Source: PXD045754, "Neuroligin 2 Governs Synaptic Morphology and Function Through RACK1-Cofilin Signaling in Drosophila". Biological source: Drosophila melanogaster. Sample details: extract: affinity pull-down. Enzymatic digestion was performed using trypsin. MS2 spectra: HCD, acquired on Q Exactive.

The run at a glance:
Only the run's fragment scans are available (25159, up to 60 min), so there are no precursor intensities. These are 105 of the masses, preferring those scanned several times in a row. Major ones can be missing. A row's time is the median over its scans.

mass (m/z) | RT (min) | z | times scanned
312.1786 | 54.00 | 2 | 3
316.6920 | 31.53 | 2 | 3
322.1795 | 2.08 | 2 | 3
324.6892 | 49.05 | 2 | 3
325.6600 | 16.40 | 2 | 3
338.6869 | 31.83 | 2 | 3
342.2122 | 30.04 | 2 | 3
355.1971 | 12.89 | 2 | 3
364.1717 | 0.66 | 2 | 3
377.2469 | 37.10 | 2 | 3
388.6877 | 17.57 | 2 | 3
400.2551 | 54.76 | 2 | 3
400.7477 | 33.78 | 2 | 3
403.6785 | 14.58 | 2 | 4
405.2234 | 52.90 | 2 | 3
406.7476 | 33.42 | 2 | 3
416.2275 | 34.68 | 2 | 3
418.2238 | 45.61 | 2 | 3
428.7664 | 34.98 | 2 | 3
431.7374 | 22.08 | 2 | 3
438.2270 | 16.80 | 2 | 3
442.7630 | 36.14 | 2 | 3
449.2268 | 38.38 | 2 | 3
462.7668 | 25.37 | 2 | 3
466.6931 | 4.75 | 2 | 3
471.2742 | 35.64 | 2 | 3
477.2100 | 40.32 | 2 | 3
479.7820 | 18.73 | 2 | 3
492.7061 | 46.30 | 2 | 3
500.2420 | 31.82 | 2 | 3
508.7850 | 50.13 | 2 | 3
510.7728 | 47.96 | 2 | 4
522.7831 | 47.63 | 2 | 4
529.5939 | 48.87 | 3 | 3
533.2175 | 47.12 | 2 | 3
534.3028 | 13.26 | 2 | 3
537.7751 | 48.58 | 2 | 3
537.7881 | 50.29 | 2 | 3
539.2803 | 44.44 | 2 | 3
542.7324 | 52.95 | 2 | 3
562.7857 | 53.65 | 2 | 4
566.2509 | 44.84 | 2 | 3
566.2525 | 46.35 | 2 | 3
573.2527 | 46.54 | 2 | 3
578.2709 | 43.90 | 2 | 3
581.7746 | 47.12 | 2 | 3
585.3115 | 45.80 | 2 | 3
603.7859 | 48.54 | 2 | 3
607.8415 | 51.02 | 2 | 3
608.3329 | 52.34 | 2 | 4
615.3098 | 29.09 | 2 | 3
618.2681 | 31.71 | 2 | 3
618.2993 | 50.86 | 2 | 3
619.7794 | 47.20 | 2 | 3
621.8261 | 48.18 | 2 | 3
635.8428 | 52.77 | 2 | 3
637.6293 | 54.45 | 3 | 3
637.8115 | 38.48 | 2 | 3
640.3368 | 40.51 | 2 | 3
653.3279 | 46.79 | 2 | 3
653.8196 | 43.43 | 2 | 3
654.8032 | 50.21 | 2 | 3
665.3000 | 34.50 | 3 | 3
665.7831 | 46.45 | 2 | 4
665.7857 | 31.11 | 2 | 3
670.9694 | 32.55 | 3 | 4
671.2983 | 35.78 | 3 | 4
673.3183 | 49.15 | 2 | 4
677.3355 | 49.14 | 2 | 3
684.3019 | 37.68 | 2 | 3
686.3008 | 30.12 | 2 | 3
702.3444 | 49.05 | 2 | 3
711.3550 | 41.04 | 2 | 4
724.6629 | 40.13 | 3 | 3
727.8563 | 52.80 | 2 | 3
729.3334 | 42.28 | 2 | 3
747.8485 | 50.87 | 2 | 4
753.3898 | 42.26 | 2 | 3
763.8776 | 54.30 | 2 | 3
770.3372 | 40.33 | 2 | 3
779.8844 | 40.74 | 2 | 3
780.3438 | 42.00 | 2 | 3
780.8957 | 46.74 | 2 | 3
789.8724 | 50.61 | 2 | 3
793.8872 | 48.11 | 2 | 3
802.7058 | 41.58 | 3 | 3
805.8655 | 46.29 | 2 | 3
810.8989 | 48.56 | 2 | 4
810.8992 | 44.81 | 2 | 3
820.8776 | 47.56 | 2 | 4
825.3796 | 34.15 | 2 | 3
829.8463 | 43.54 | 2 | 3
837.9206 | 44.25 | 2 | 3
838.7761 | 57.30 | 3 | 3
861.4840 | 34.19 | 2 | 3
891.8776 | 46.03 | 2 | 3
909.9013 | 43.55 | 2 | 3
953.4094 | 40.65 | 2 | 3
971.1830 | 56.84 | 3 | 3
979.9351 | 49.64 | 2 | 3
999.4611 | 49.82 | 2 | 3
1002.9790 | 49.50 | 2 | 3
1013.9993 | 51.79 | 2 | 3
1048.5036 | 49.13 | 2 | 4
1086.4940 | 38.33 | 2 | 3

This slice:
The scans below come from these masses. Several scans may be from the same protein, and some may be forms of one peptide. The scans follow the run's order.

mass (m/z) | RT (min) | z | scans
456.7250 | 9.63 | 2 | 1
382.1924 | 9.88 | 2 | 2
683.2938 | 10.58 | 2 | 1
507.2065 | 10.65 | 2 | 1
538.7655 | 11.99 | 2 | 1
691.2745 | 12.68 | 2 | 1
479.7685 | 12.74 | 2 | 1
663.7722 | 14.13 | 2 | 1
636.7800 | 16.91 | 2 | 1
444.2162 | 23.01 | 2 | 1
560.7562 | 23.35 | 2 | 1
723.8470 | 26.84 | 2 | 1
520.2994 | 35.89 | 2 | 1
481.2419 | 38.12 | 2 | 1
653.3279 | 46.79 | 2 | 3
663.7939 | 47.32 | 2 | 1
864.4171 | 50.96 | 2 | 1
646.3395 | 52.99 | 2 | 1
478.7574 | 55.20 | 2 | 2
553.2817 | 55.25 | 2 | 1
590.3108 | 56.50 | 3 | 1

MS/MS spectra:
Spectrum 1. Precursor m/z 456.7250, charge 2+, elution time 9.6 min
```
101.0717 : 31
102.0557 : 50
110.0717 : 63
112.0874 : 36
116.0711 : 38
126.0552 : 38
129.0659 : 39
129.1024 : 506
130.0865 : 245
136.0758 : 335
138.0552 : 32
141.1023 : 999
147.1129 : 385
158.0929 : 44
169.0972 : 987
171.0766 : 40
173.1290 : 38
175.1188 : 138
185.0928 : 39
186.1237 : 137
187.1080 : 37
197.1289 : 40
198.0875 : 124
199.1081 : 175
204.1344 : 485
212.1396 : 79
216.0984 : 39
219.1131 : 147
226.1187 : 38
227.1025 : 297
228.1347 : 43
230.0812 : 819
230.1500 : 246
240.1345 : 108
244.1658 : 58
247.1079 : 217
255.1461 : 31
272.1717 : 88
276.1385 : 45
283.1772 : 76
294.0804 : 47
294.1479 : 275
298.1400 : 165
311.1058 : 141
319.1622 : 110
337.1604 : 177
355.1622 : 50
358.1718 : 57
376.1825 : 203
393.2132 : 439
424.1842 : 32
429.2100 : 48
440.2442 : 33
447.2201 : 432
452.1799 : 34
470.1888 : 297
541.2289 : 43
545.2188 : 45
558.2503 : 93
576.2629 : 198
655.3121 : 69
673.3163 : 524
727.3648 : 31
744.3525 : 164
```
Possible identities:
1. APAPEAGDGK 99%
Source protein: Heat shock protein 27 (Hsp27, P02518)
Peak labels:
141.1023 → a2+
169.0972 → b2+
673.3163 → y7+
129.1024 → y1-H2O+
204.1344 → y2+
447.2201 → y5+
147.1129 → y1+
227.1025 → int PE
470.1888 → int PEAGD
130.0865 → y1-NH3+
376.1825 → y4+
576.2629 → y6+
337.1604 → y7++
199.1081 → int PE-CO
298.1400 → int APE
744.3525 → y8+
186.1237 → y2-H2O+
319.1622 → y3+
240.1345 → b3+
558.2503 → y6-H2O+
212.1396 → a3+
358.1718 → y4-H2O+
102.0557 → imm E
355.1622 → int PEAG
429.2100 → y5-H2O+
129.0659 → int AG
187.1080 → y2-NH3+
101.0717 → int AG-CO

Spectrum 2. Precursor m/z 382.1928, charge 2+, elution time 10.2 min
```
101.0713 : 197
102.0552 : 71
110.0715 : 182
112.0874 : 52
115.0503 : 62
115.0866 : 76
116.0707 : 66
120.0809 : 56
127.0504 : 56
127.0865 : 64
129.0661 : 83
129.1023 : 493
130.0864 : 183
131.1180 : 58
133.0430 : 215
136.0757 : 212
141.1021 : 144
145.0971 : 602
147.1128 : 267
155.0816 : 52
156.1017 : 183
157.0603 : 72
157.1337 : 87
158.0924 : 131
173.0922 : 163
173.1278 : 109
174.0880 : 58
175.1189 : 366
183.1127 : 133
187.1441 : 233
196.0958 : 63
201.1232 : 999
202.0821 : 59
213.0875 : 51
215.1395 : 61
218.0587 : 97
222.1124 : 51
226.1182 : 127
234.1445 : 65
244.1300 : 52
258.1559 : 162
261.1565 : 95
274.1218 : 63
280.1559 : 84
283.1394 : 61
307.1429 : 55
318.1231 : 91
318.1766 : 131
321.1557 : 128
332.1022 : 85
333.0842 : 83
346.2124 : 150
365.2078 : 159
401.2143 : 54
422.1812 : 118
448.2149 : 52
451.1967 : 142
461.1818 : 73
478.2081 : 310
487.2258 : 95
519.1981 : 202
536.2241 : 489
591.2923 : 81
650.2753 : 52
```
Possible identities:
1. TAIC(cam)GNK 99%
Source protein: Papilin (Ppn, Q868Z9)
Peak labels:
145.0971 → a2+
129.1023 → y1-H2O+
478.2081 → y4+
147.1128 → y1+
133.0430 → imm C(cam)
130.0864 → y1-NH3+
173.0922 → b2+
318.1766 → y3+
261.1565 → y2+
332.1022 → int C(cam)GN
591.2923 → y5+
461.1818 → y4-NH3+
155.0816 → b2-H2O+
244.1300 → y2-NH3+

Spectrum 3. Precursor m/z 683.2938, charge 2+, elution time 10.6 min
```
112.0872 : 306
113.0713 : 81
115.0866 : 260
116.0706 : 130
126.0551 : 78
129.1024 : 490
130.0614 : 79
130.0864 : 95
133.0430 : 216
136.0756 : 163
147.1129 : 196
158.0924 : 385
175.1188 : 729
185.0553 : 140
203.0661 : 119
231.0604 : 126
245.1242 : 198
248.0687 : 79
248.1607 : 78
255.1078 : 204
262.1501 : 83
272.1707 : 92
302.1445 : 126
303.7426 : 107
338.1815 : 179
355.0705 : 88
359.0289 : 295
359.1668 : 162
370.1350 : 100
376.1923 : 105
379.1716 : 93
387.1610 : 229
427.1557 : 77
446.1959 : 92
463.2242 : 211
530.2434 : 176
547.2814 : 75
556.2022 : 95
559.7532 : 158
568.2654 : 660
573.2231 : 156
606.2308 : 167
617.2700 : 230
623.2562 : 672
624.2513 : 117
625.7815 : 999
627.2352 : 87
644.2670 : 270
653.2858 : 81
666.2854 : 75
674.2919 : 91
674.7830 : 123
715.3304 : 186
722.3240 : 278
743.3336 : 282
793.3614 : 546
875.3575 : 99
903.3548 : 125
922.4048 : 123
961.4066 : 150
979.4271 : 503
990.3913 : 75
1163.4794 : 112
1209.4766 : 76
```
Possible identities:
1. DDRGEAVC(cam)SGGSR 99%
Source protein: Papilin (Ppn, Q868Z9)
Peak labels:
625.7815 → y12++
175.1188 → y1+
623.2562 → y6+
568.2654 → y11++
793.3614 → y8+
979.4271 → y10+
158.0924 → y1-NH3+
112.0872 → imm R-NH3
743.3336 → b7+
722.3240 → y7+
644.2670 → b6+
617.2700 → y12-NH3++
387.1610 → b3+
133.0430 → imm C(cam)
463.2242 → y5+
245.1242 → y2-NH3+
715.3304 → a7+
606.2308 → y6-NH3+
359.1668 → a3+
559.7532 → y11-NH3++
573.2231 → b5+
961.4066 → y10-H2O+
302.1445 → y3-NH3+
231.0604 → b2+
903.3548 → b8+
674.7830 → precursor-NH3++
922.4048 → y9+
203.0661 → a2+
376.1923 → y4+
370.1350 → b3-NH3+
556.2022 → b5-NH3+
446.1959 → y5-NH3+
674.2919 → precursor-H2O++
627.2352 → b6-NH3+
262.1501 → y2+
248.0687 → int C(cam)S
427.1557 → b4-NH3+
990.3913 → b9+

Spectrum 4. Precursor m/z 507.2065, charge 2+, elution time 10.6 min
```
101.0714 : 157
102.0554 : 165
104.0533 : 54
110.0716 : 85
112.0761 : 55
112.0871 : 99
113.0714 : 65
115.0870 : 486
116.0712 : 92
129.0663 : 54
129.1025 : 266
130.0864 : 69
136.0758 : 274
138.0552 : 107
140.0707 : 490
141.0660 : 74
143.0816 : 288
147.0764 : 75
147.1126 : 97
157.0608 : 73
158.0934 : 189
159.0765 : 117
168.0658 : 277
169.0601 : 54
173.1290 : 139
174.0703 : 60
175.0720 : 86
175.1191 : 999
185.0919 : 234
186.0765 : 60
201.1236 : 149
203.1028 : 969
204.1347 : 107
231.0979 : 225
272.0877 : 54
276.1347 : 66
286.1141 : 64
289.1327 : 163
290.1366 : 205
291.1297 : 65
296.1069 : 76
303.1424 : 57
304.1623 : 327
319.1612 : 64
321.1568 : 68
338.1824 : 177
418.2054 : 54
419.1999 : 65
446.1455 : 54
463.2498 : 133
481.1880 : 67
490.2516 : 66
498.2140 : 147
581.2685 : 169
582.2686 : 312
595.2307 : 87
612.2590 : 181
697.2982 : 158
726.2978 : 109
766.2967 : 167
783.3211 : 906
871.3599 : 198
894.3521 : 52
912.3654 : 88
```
Possible identities:
1. TEGNNC(cam)YR 99%
Source protein: RE66761p (Tom70, Q8MT29)
Peak labels:
175.1191 → y1+
203.1028 → a2+
783.3211 → y6+
136.0758 → imm Y
231.0979 → b2+
158.0934 → y1-NH3+
612.2590 → y4+
338.1824 → y2+
766.2967 → y6-NH3+
102.0554 → imm E
498.2140 → y3+
726.2978 → y5+
112.0871 → imm R-NH3
912.3654 → y7+
595.2307 → y4-NH3+
321.1568 → y2-NH3+
481.1880 → y3-NH3+
286.1141 → int GNN
446.1455 → int GNNC(cam)
894.3521 → y7-H2O+

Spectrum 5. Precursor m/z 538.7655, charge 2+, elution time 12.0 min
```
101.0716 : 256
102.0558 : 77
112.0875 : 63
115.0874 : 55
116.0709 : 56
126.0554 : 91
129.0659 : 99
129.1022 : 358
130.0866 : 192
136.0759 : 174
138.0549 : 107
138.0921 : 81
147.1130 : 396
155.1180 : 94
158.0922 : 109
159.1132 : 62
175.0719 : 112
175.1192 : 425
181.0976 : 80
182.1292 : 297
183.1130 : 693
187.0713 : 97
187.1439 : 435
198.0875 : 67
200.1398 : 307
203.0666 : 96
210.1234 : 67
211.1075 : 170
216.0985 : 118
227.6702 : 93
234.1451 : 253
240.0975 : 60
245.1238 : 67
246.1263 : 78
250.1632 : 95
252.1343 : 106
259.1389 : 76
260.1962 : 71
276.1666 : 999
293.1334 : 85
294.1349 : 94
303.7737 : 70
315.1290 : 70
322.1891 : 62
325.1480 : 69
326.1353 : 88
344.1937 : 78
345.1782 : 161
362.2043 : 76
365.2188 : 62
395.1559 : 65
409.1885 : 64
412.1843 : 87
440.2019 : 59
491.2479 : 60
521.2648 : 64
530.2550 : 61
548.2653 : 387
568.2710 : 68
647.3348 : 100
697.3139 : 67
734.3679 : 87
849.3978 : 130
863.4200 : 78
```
Possible identities:
1. QVDSVGEQSK 99%
Source protein: Large ribosomal subunit protein mL45 (mRpL45, Q9VCX3)
Peak labels:
147.1130 → y1+
548.2653 → y5+
129.1022 → y1-H2O+
200.1398 → a2+
101.0716 → a1+
234.1451 → y2+
130.0866 → y1-NH3+
211.1075 → b2-NH3+
345.1782 → y3-NH3+
849.3978 → y8+
647.3348 → y6+
326.1353 → b3-NH3+
412.1843 → b4-H2O+
734.3679 → y7+
344.1937 → y3-H2O+
102.0558 → imm E
362.2043 → y3+
315.1290 → int GEQ
325.1480 → b3-H2O+
568.2710 → b6-H2O+
210.1234 → b2-H2O+
697.3139 → b7-H2O+
530.2550 → precursor-NH3++
491.2479 → y4+

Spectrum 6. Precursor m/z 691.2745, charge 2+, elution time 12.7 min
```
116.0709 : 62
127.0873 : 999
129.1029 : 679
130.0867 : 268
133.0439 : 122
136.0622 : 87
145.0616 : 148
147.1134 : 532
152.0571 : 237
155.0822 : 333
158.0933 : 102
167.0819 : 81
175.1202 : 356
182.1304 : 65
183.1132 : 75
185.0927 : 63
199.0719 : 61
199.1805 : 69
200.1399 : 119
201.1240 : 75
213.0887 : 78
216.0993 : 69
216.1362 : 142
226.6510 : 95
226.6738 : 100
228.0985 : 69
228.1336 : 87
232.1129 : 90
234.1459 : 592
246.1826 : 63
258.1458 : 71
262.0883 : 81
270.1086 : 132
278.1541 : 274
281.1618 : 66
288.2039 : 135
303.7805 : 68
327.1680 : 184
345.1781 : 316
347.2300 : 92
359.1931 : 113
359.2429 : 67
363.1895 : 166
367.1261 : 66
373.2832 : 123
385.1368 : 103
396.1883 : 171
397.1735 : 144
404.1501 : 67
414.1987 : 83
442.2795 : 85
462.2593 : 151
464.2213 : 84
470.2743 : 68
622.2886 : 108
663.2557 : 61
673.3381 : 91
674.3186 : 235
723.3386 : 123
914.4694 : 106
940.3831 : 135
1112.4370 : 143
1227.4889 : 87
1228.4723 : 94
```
Possible identities:
1. GPN(deam)GDGC(cam)TC(cam)VESK 90%
Source protein: Papilin (Ppn, Q868Z9)
Peak labels:
127.0873 → a2+
129.1029 → y1-H2O+
234.1459 → y2+
147.1134 → y1+
155.0822 → b2+
345.1781 → y3-H2O+
130.0867 → y1-NH3+
363.1895 → y3+
462.2593 → y4+
1112.4370 → y10+
216.1362 → y2-H2O+
940.3831 → y8+
270.1086 → b3+
723.3386 → y6+
133.0439 → imm C(cam)
622.2886 → y5+
385.1368 → int PN(deam)GD
262.0883 → int C(cam)T
213.0887 → int PN(deam)
185.0927 → int PN(deam)-CO

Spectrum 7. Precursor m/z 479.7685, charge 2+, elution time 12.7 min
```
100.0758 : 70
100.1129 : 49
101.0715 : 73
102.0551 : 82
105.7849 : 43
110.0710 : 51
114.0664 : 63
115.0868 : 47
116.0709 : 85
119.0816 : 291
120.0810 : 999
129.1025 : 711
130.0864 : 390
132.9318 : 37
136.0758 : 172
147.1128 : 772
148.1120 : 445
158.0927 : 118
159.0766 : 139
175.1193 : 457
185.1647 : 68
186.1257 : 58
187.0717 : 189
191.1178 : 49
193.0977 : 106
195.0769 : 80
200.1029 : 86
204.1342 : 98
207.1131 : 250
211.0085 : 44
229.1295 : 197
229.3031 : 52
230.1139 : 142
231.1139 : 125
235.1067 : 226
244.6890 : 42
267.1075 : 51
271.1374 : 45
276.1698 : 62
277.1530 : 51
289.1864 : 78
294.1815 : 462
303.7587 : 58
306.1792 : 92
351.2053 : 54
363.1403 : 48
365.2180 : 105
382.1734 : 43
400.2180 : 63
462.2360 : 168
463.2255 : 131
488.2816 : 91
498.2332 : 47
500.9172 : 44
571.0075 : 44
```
Possible identities: unassigned

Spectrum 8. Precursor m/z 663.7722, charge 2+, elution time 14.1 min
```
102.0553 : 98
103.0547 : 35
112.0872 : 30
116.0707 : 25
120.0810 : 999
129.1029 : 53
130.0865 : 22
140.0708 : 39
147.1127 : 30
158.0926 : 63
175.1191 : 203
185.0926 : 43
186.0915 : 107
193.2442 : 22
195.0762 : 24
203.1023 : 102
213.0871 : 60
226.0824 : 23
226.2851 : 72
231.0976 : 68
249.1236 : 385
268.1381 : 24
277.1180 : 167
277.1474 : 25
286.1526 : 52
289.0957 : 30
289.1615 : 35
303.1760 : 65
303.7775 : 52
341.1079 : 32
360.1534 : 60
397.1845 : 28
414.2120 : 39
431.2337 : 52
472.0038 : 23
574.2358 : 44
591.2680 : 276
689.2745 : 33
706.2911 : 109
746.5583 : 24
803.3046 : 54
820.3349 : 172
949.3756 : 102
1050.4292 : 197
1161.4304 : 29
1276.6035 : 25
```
Possible identities:
1. FETENDC(cam)QQR 99%
Source protein: Papilin (Ppn, Q868Z9)
Peak labels:
120.0810 → imm F
249.1236 → a2+
591.2680 → y4+
175.1191 → y1+
1050.4292 → y8+
820.3349 → y6+
277.1180 → b2+
706.2911 → y5+
203.1023 → int ET-CO
949.3756 → y7+
102.0553 → imm E
231.0976 → int ET
303.1760 → y2+
158.0926 → y1-NH3+
213.0871 → int ET-H2O
360.1534 → b3-H2O+
803.3046 → y6-NH3+
286.1526 → y2-NH3+
431.2337 → y3+
574.2358 → y4-NH3+
414.2120 → y3-NH3+
689.2745 → y5-NH3+
289.0957 → int C(cam)Q
112.0872 → imm R-NH3

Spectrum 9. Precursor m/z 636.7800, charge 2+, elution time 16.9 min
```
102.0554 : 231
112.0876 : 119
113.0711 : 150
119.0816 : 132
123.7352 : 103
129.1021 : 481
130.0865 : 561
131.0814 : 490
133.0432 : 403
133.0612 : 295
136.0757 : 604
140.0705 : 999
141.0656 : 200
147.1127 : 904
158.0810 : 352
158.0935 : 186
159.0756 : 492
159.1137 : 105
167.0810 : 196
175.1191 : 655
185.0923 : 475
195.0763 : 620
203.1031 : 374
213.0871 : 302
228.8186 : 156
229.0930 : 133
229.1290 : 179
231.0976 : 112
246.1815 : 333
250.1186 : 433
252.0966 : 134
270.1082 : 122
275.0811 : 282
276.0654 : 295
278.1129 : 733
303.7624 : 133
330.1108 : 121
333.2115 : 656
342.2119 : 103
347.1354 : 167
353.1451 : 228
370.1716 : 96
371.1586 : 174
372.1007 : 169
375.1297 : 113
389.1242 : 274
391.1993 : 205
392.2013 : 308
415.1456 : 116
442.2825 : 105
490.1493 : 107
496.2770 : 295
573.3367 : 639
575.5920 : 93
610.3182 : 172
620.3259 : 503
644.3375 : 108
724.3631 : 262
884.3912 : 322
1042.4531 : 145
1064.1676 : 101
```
Possible identities:
1. ETGTC(cam)NNYSVK 99%
Source protein: Papilin (Ppn, Q868Z9)
Peak labels:
147.1127 → y1+
333.2115 → y3+
136.0757 → imm Y
130.0865 → y1-NH3+
129.1021 → y1-H2O+
133.0432 → imm C(cam)
203.1031 → a2+
246.1815 → y2+
884.3912 → y7+
213.0871 → b2-H2O+
496.2770 → y4+
389.1242 → int C(cam)NN
724.3631 → y6+
102.0554 → a1+
371.1586 → b4-H2O+
610.3182 → y5+
1042.4531 → y9+
270.1082 → b3-H2O+
231.0976 → b2+

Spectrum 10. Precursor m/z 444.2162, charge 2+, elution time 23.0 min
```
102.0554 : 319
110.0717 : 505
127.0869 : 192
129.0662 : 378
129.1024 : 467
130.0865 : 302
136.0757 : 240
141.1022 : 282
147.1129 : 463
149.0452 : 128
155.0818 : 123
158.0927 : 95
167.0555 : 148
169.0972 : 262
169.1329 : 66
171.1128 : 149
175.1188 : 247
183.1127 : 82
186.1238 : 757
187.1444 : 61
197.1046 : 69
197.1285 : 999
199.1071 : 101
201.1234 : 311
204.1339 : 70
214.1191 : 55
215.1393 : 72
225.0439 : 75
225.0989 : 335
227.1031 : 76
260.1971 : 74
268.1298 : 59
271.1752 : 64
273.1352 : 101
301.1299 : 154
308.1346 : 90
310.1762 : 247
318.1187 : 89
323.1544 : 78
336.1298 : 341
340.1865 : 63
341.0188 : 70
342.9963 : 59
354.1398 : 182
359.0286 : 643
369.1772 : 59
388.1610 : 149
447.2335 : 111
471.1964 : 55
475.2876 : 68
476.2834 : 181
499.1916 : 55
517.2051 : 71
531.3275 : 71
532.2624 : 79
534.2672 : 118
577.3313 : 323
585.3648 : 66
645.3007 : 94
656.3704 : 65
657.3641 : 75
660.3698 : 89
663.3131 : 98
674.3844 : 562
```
Possible identities:
1. (pyro)-QIESHYK 99%
Source protein: RE65032p (Q6AWP5)
Peak labels:
197.1285 → a2+
110.0717 → imm H
129.1024 → y1-H2O+
147.1129 → y1+
336.1298 → int ESH-H2O
102.0554 → imm E
130.0865 → y1-NH3+
310.1762 → y2+
136.0757 → imm Y
354.1398 → int ESH
388.1610 → int SHY
534.2672 → y4+
447.2335 → y3+
663.3131 → y5+
645.3007 → y5-H2O+
323.1544 → y5-H2O++
517.2051 → int ESHY

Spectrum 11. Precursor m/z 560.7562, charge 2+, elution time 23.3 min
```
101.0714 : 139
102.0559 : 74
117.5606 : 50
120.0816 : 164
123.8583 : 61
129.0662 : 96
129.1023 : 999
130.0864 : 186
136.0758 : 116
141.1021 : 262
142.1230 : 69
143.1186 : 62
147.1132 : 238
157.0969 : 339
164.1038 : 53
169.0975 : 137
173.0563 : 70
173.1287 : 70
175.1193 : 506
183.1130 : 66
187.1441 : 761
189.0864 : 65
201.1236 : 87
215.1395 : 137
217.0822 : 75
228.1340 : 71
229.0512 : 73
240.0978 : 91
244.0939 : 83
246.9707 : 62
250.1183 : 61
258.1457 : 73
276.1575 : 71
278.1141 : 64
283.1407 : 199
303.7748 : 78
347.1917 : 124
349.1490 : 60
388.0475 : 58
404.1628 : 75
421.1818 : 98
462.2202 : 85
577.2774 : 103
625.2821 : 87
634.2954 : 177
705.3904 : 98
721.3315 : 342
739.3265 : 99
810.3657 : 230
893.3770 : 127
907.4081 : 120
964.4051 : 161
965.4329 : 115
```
Possible identities:
1. GVAGDSGGVMDR 99%
Source protein: Peroxisomal ATPase PEX6 (Pex6, A1Z8D1)
Peak labels:
129.1023 → a2+
175.1193 → y1+
721.3315 → y7+
157.0969 → b2+
634.2954 → y6+
964.4051 → y10+
893.3770 → y9+
577.2774 → y5+
421.1818 → y3+
244.0939 → int AGD
404.1628 → y3-NH3+
228.1340 → b3+
Another precursor seems to contribute: TIPANYDAEK [z=2] - y1+ 147.1132, b2+ 215.1395, y2+ 276.1575, y3+ 347.1917, y4+ 462.2202, y5+ 625.2821, y6+ 739.3265, y7+ 810.3657, y8+ 907.4081

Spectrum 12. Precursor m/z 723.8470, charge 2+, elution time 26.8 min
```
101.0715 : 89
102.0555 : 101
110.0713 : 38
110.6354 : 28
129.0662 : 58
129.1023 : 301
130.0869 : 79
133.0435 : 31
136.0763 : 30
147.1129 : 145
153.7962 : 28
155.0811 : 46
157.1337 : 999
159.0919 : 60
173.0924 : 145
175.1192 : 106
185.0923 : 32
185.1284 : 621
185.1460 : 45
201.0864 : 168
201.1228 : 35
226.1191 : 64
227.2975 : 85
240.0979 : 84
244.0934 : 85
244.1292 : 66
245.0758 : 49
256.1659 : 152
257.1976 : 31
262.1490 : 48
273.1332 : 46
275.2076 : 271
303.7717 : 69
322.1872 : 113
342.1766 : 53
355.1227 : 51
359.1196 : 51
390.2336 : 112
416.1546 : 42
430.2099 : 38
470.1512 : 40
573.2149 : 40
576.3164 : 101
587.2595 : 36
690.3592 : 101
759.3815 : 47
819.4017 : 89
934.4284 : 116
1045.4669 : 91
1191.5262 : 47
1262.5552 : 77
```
Possible identities:
1. AIAEQDENWDKK 99%
Source protein: RE65032p (Q6AWP5)
Peak labels:
157.1337 → a2+
185.1284 → b2+
129.1023 → y1-H2O+
275.2076 → y2+
201.0864 → int AE
256.1659 → b3+
147.1129 → y1+
173.0924 → int AE-CO
934.4284 → y7+
390.2336 → y3+
690.3592 → y5+
102.0555 → imm E
576.3164 → y4+
1045.4669 → y8-NH3+
101.0715 → imm Q
819.4017 → y6+
244.0934 → int QD
130.0869 → y1-NH3+
1262.5552 → y10+
244.1292 → int DK
159.0919 → imm W
359.1196 → int DEN
245.0758 → int DE
1191.5262 → y9+
416.1546 → int NWD
430.2099 → int WDK
587.2595 → y9-H2O++
257.1976 → y2-H2O+

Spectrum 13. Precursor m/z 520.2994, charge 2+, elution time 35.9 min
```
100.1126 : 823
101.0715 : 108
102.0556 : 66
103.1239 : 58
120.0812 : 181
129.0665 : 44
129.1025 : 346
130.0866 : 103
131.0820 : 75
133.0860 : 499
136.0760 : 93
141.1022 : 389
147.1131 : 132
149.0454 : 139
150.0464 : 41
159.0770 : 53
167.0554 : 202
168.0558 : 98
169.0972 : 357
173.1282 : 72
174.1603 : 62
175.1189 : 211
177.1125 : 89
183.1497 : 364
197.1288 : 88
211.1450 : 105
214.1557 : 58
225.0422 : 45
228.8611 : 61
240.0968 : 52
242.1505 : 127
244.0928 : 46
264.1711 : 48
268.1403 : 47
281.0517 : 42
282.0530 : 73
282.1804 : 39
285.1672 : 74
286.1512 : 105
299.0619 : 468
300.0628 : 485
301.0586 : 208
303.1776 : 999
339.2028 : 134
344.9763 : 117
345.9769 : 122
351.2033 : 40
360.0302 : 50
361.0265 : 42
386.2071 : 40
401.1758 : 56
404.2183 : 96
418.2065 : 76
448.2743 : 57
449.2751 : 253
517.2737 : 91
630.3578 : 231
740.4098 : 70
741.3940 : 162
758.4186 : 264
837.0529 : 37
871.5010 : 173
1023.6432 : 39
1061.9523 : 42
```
Possible identities:
1. APIQLVDQR 99%
Source protein: Dusky (dy, Q9VYU7)
Peak labels:
303.1776 → y2+
141.1022 → a2+
169.0972 → b2+
758.4186 → y6+
630.3578 → y5+
175.1189 → y1+
871.5010 → y7+
741.3940 → y6-NH3+
339.2028 → int PIQ
101.0715 → imm Q
286.1512 → y2-NH3+
517.2737 → y4+
418.2065 → y3+
285.1672 → y2-H2O+
740.4098 → y6-H2O+
401.1758 → y3-NH3+
264.1711 → b3-H2O+
282.1804 → b3+

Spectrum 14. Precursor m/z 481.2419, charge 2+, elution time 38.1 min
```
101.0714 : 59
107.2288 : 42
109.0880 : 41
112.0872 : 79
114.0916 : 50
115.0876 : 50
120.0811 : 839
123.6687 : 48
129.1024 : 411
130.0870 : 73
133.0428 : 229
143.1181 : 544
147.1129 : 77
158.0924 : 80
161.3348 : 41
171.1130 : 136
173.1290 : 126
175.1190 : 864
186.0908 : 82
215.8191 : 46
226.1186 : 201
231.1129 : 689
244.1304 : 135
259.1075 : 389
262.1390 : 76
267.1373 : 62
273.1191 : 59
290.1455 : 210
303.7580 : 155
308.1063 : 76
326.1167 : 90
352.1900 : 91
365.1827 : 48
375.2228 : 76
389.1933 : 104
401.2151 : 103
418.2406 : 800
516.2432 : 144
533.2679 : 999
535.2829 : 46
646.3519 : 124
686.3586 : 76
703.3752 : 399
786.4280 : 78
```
Possible identities:
1. (pyro)-QFGLDKDR 99%
Source protein: Larval serum protein 1 gamma chain (Lsp1gamma, P11997)
Peak labels:
533.2679 → y4+
175.1190 → y1+
120.0811 → imm F
418.2406 → y3+
231.1129 → a2+
143.1181 → int GL-CO
703.3752 → y6+
259.1075 → b2+
290.1455 → y2+
516.2432 → y4-NH3+
171.1130 → int GL
244.1304 → int DK
646.3519 → y5+
401.2151 → y3-NH3+
352.1900 → y6++
158.0924 → y1-NH3+
112.0872 → imm R-NH3
267.1373 → y4++
273.1191 → y2-NH3+
101.0714 → imm Q

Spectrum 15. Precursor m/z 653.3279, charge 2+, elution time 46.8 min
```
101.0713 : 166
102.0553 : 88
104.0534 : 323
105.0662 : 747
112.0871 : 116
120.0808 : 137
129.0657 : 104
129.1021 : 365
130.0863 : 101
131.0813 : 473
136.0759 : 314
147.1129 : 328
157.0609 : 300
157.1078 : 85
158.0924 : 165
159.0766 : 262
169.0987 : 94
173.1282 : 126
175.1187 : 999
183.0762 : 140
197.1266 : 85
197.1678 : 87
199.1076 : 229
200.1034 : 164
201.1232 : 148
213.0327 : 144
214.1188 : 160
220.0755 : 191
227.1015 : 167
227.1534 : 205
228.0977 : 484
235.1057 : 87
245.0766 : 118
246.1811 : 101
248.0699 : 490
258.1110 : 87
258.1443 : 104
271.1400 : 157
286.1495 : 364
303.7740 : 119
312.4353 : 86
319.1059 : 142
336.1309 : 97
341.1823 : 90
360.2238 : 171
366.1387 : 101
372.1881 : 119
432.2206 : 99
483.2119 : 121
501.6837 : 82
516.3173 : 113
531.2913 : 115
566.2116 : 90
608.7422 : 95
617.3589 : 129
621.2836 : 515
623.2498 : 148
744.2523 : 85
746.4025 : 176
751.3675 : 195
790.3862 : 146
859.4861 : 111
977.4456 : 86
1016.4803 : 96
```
Possible identities:
1. SC(cam)AQLETGVNVK 99%
Source protein: RE65032p (Q6AWP5)
Peak labels:
248.0699 → b2+
129.1021 → y1-H2O+
147.1129 → y1+
220.0755 → a2+
746.4025 → y7+
360.2238 → y3+
101.0713 → imm Q
319.1059 → b3+
617.3589 → y6+
516.3173 → y5+
859.4861 → y8+
246.1811 → y2+
130.0863 → y1-NH3+
102.0553 → imm E

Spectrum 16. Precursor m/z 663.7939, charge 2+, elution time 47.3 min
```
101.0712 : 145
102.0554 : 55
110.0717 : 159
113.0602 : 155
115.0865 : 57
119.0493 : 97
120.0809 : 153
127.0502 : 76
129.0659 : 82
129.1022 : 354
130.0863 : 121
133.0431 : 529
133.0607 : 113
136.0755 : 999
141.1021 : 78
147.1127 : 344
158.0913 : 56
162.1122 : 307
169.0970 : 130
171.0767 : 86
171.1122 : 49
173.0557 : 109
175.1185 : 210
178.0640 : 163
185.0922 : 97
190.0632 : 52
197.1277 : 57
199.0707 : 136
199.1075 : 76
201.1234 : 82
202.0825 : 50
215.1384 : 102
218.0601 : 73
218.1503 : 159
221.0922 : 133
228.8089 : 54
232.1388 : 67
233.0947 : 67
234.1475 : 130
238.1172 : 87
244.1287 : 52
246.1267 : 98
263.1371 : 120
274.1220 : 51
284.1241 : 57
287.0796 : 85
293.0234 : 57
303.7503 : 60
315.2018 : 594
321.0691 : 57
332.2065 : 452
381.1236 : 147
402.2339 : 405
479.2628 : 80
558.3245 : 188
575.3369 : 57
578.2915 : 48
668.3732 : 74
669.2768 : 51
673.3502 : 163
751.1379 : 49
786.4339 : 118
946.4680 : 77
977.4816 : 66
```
Possible identities:
1. YGC(cam)C(cam)LDGVSPAK 99%
Source protein: Papilin (Ppn, Q868Z9)
Peak labels:
136.0755 → imm Y
315.2018 → y3+
133.0431 → imm C(cam)
402.2339 → y4+
129.1022 → y1-H2O+
147.1127 → y1+
558.3245 → y6+
673.3502 → y7+
218.1503 → y2+
381.1236 → b3+
221.0922 → b2+
130.0863 → y1-NH3+
786.4339 → y8+
201.1234 → y2-NH3+
946.4680 → y9+
244.1287 → int GVS

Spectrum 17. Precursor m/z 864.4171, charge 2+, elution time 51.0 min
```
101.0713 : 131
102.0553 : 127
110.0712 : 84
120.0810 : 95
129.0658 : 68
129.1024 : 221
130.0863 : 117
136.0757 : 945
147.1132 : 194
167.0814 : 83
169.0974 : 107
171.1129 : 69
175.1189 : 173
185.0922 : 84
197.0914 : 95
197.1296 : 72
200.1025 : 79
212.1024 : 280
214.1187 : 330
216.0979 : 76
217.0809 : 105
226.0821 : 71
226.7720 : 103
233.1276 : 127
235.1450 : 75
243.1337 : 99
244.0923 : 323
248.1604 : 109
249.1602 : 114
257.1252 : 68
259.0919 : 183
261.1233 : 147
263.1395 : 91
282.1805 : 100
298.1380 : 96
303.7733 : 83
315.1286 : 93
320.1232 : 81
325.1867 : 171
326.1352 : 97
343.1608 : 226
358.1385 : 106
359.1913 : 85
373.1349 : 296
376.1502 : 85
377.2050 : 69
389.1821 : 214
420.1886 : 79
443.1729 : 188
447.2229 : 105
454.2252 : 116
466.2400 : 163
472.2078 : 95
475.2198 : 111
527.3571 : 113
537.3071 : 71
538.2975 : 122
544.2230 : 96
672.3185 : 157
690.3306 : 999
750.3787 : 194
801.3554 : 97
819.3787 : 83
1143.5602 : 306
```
Possible identities:
1. VNEELPNLEPSEETK 99%
Source protein: RE65032p (Q6AWP5)
Peak labels:
690.3306 → y6+
214.1187 → b2+
1143.5602 → y10+
373.1349 → int NEE
343.1608 → b3+
129.1024 → y1-H2O+
147.1132 → y1+
325.1867 → int LPN
672.3185 → y6-H2O+
102.0553 → imm E
130.0863 → y1-NH3+
248.1604 → y2+
326.1352 → b3-NH3+
801.3554 → y7-H2O+
544.2230 → int PSEET
472.2078 → b4+
197.0914 → b2-NH3+
359.1913 → y3-H2O+
819.3787 → y7+
377.2050 → y3+

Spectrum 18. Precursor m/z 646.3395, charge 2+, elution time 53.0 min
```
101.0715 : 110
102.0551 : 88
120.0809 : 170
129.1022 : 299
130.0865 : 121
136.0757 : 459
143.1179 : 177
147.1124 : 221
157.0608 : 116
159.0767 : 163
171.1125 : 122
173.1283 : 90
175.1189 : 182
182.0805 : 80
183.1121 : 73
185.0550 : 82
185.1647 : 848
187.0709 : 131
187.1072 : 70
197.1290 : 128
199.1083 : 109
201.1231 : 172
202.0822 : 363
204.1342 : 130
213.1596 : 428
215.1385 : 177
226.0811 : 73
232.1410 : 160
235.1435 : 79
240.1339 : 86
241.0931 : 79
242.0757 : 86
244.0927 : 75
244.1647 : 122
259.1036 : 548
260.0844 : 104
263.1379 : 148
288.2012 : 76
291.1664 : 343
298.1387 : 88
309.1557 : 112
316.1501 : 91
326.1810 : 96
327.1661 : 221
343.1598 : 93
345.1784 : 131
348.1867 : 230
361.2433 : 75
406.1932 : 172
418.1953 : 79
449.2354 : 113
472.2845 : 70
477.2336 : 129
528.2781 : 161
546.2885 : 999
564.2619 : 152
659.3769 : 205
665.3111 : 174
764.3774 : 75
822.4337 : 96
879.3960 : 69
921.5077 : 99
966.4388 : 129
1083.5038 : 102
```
Possible identities:
1. LVLSDVTSADSGK 99%
Source protein: Papilin (Ppn, Q868Z9)
Peak labels:
185.1647 → a2+
213.1596 → b2+
291.1664 → y3+
129.1022 → y1-H2O+
147.1124 → y1+
665.3111 → y7+
406.1932 → y4+
564.2619 → y6+
204.1342 → y2+
477.2336 → y5+
966.4388 → y10+
130.0865 → y1-NH3+
316.1501 → int LSD
298.1387 → int LSD-H2O
764.3774 → y8+
187.1072 → y2-NH3+
Another precursor seems to contribute: SNGIVYLPTGSGK [z=2] - b2+ 202.0822, b3+ 259.1036, y4+ 348.1867, y5+ 449.2354, y6+ 546.2885, y7+ 659.3769, y8+ 822.4337, y9+ 921.5077

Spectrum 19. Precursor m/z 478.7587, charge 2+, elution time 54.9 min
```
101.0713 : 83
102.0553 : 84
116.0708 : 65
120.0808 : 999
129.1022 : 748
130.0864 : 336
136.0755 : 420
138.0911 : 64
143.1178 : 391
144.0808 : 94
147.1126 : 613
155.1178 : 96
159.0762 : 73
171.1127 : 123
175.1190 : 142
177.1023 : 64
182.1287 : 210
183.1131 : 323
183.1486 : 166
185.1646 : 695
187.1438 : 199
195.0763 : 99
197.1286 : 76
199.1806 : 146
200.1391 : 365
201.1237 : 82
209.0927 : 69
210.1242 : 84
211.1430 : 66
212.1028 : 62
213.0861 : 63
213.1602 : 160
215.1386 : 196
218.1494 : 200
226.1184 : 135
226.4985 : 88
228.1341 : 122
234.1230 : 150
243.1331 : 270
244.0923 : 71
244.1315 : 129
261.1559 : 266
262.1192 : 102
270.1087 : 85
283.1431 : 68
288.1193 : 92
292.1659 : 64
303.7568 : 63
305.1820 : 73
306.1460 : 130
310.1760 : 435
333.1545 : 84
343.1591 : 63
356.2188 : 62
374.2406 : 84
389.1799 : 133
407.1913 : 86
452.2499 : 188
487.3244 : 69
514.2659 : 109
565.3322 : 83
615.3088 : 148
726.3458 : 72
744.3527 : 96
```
Possible identities:
1. VLETGFYK 99%
Source protein: Larval serum protein 1 gamma chain (Lsp1gamma, P11997)
Peak labels:
120.0808 → imm F
129.1022 → y1-H2O+
185.1646 → a2+
147.1126 → y1+
310.1760 → y2+
136.0755 → imm Y
130.0864 → y1-NH3+
213.1602 → b2+
615.3088 → y5+
306.1460 → int TGF
514.2659 → y4+
744.3527 → y6+
288.1193 → int ETG
270.1087 → int ETG-H2O
102.0553 → imm E
726.3458 → y6-H2O+
292.1659 → y2-H2O+

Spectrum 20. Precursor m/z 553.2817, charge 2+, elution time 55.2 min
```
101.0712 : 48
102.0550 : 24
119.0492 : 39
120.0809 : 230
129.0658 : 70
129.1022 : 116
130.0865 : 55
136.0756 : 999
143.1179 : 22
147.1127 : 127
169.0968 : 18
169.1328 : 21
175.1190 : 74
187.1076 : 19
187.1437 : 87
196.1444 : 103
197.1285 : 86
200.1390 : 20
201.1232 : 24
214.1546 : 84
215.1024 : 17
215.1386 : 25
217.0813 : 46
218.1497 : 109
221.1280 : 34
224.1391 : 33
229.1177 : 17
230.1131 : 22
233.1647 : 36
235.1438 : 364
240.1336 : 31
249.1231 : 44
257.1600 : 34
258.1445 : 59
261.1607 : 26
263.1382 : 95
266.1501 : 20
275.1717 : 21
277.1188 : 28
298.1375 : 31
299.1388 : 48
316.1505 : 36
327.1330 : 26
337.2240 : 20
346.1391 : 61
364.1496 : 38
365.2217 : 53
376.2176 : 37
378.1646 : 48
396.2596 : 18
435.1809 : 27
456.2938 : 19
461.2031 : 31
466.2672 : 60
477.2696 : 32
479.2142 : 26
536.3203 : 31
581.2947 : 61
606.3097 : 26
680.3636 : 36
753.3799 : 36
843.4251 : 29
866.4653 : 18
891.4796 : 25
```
Possible identities:
1. VYYVDTFAK 99%
Source protein: Larval serum protein 1 gamma chain (Lsp1gamma, P11997)
Peak labels:
136.0756 → imm Y
235.1438 → a2+
120.0809 → imm F
147.1127 → y1+
129.1022 → y1-H2O+
218.1497 → y2+
263.1382 → b2+
581.2947 → y5+
346.1391 → int DTF-H2O
466.2672 → y4+
130.0865 → y1-NH3+
365.2217 → y3+
378.1646 → int YVD
299.1388 → int YY-CO
217.0813 → int DT
249.1231 → int TF
364.1496 → int DTF
680.3636 → y6+
316.1505 → int VDT
221.1280 → int TF-CO
298.1375 → int VDT-H2O
843.4251 → y7+
479.2142 → int YVDT
327.1330 → int YY
201.1232 → y2-NH3+
200.1390 → y2-H2O+
187.1076 → int VD-CO
215.1024 → int VD

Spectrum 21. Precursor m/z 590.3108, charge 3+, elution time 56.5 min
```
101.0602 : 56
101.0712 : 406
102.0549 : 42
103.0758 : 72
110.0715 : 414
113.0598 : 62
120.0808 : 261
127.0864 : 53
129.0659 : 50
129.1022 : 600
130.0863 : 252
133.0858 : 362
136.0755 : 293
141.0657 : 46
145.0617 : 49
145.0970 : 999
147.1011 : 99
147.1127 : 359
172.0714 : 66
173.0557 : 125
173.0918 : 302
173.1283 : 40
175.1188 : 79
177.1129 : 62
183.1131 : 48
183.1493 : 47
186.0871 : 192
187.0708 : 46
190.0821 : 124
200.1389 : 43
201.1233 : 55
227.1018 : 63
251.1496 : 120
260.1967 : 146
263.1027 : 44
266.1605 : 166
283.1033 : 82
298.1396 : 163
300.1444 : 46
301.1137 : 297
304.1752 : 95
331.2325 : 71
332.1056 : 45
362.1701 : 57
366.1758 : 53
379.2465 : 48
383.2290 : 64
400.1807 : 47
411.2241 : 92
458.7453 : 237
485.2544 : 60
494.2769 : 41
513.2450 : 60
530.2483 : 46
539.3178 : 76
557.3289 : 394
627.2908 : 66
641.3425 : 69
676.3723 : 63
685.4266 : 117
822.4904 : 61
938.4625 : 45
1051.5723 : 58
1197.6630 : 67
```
Possible identities:
1. TADGQVFDLHKPEAIK 99%
Source protein: Larval serum protein 1 gamma chain (Lsp1gamma, P11997)
Peak labels:
145.0970 → a2+
129.1022 → y1-H2O+
110.0715 → imm H
101.0712 → imm Q
557.3289 → y5+
147.1127 → y1+
173.0918 → b2+
301.1137 → int DGQ
120.0808 → imm F
130.0863 → y1-NH3+
298.1396 → int PEA
260.1967 → y2+
685.4266 → y6+
411.2241 → int PEAI
539.3178 → y5-H2O+
331.2325 → y3+
1197.6630 → y10+
822.4904 → y7+
513.2450 → int FDLH
362.1701 → int VFD
366.1758 → int DLH
379.2465 → int LHK
400.1807 → int DGQV
102.0549 → imm E

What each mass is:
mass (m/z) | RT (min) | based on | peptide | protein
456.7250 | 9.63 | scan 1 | APAPEAGDGK | Hsp27
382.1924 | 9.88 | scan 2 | TAIC(cam)GNK | Ppn
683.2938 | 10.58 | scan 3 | DDRGEAVC(cam)SGGSR | Ppn
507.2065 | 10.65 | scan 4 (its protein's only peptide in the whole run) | TEGNNC(cam)YR | Tom70 (rests on one peptide)
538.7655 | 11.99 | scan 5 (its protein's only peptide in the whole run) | QVDSVGEQSK | mRpL45 (rests on one peptide)
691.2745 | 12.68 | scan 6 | GPN(deam)GDGC(cam)TC(cam)VESK | Ppn
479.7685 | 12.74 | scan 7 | no label | -
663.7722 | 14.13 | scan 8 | FETENDC(cam)QQR | Ppn
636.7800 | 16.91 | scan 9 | ETGTC(cam)NNYSVK | Ppn
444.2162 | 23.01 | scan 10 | (pyro)-QIESHYK | RE65032p (Q6AWP5)
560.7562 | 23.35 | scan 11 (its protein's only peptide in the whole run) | GVAGDSGGVMDR | Pex6 (rests on one peptide)
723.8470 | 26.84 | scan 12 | AIAEQDENWDKK | RE65032p (Q6AWP5)
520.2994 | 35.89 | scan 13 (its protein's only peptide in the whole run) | APIQLVDQR | Dusky (Q9VYU7) (rests on one peptide)
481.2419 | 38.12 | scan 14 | (pyro)-QFGLDKDR | Lsp1gamma
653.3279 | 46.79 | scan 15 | SC(cam)AQLETGVNVK | RE65032p (Q6AWP5)
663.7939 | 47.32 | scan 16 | YGC(cam)C(cam)LDGVSPAK | Ppn
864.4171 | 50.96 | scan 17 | VNEELPNLEPSEETK | RE65032p (Q6AWP5)
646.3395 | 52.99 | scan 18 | LVLSDVTSADSGK | Ppn
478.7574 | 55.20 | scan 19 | VLETGFYK | Lsp1gamma
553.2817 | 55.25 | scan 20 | VYYVDTFAK | Lsp1gamma
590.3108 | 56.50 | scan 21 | TADGQVFDLHKPEAIK | Lsp1gamma

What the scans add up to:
- Scans 2, 3, 6, 8, 9, 16 and 18: 7 peptides of Papilin (Ppn, Q868Z9). These scans cover residues 88-100, 544-550, 1283-1294, 1570-1582, 1617-1627, 1962-1971 and 2809-2821 of its 2898 residues.
- Scans 10, 12, 15 and 17: 4 peptides of RE65032p (Q6AWP5). These scans cover residues 317-328, 591-602 and 793-814 of its 841 residues.
- Scans 14, 19, 20 and 21: 4 peptides of Larval serum protein 1 gamma chain (Lsp1gamma, P11997). These scans cover residues 309-316, 400-423 and 746-754 of its 772 residues.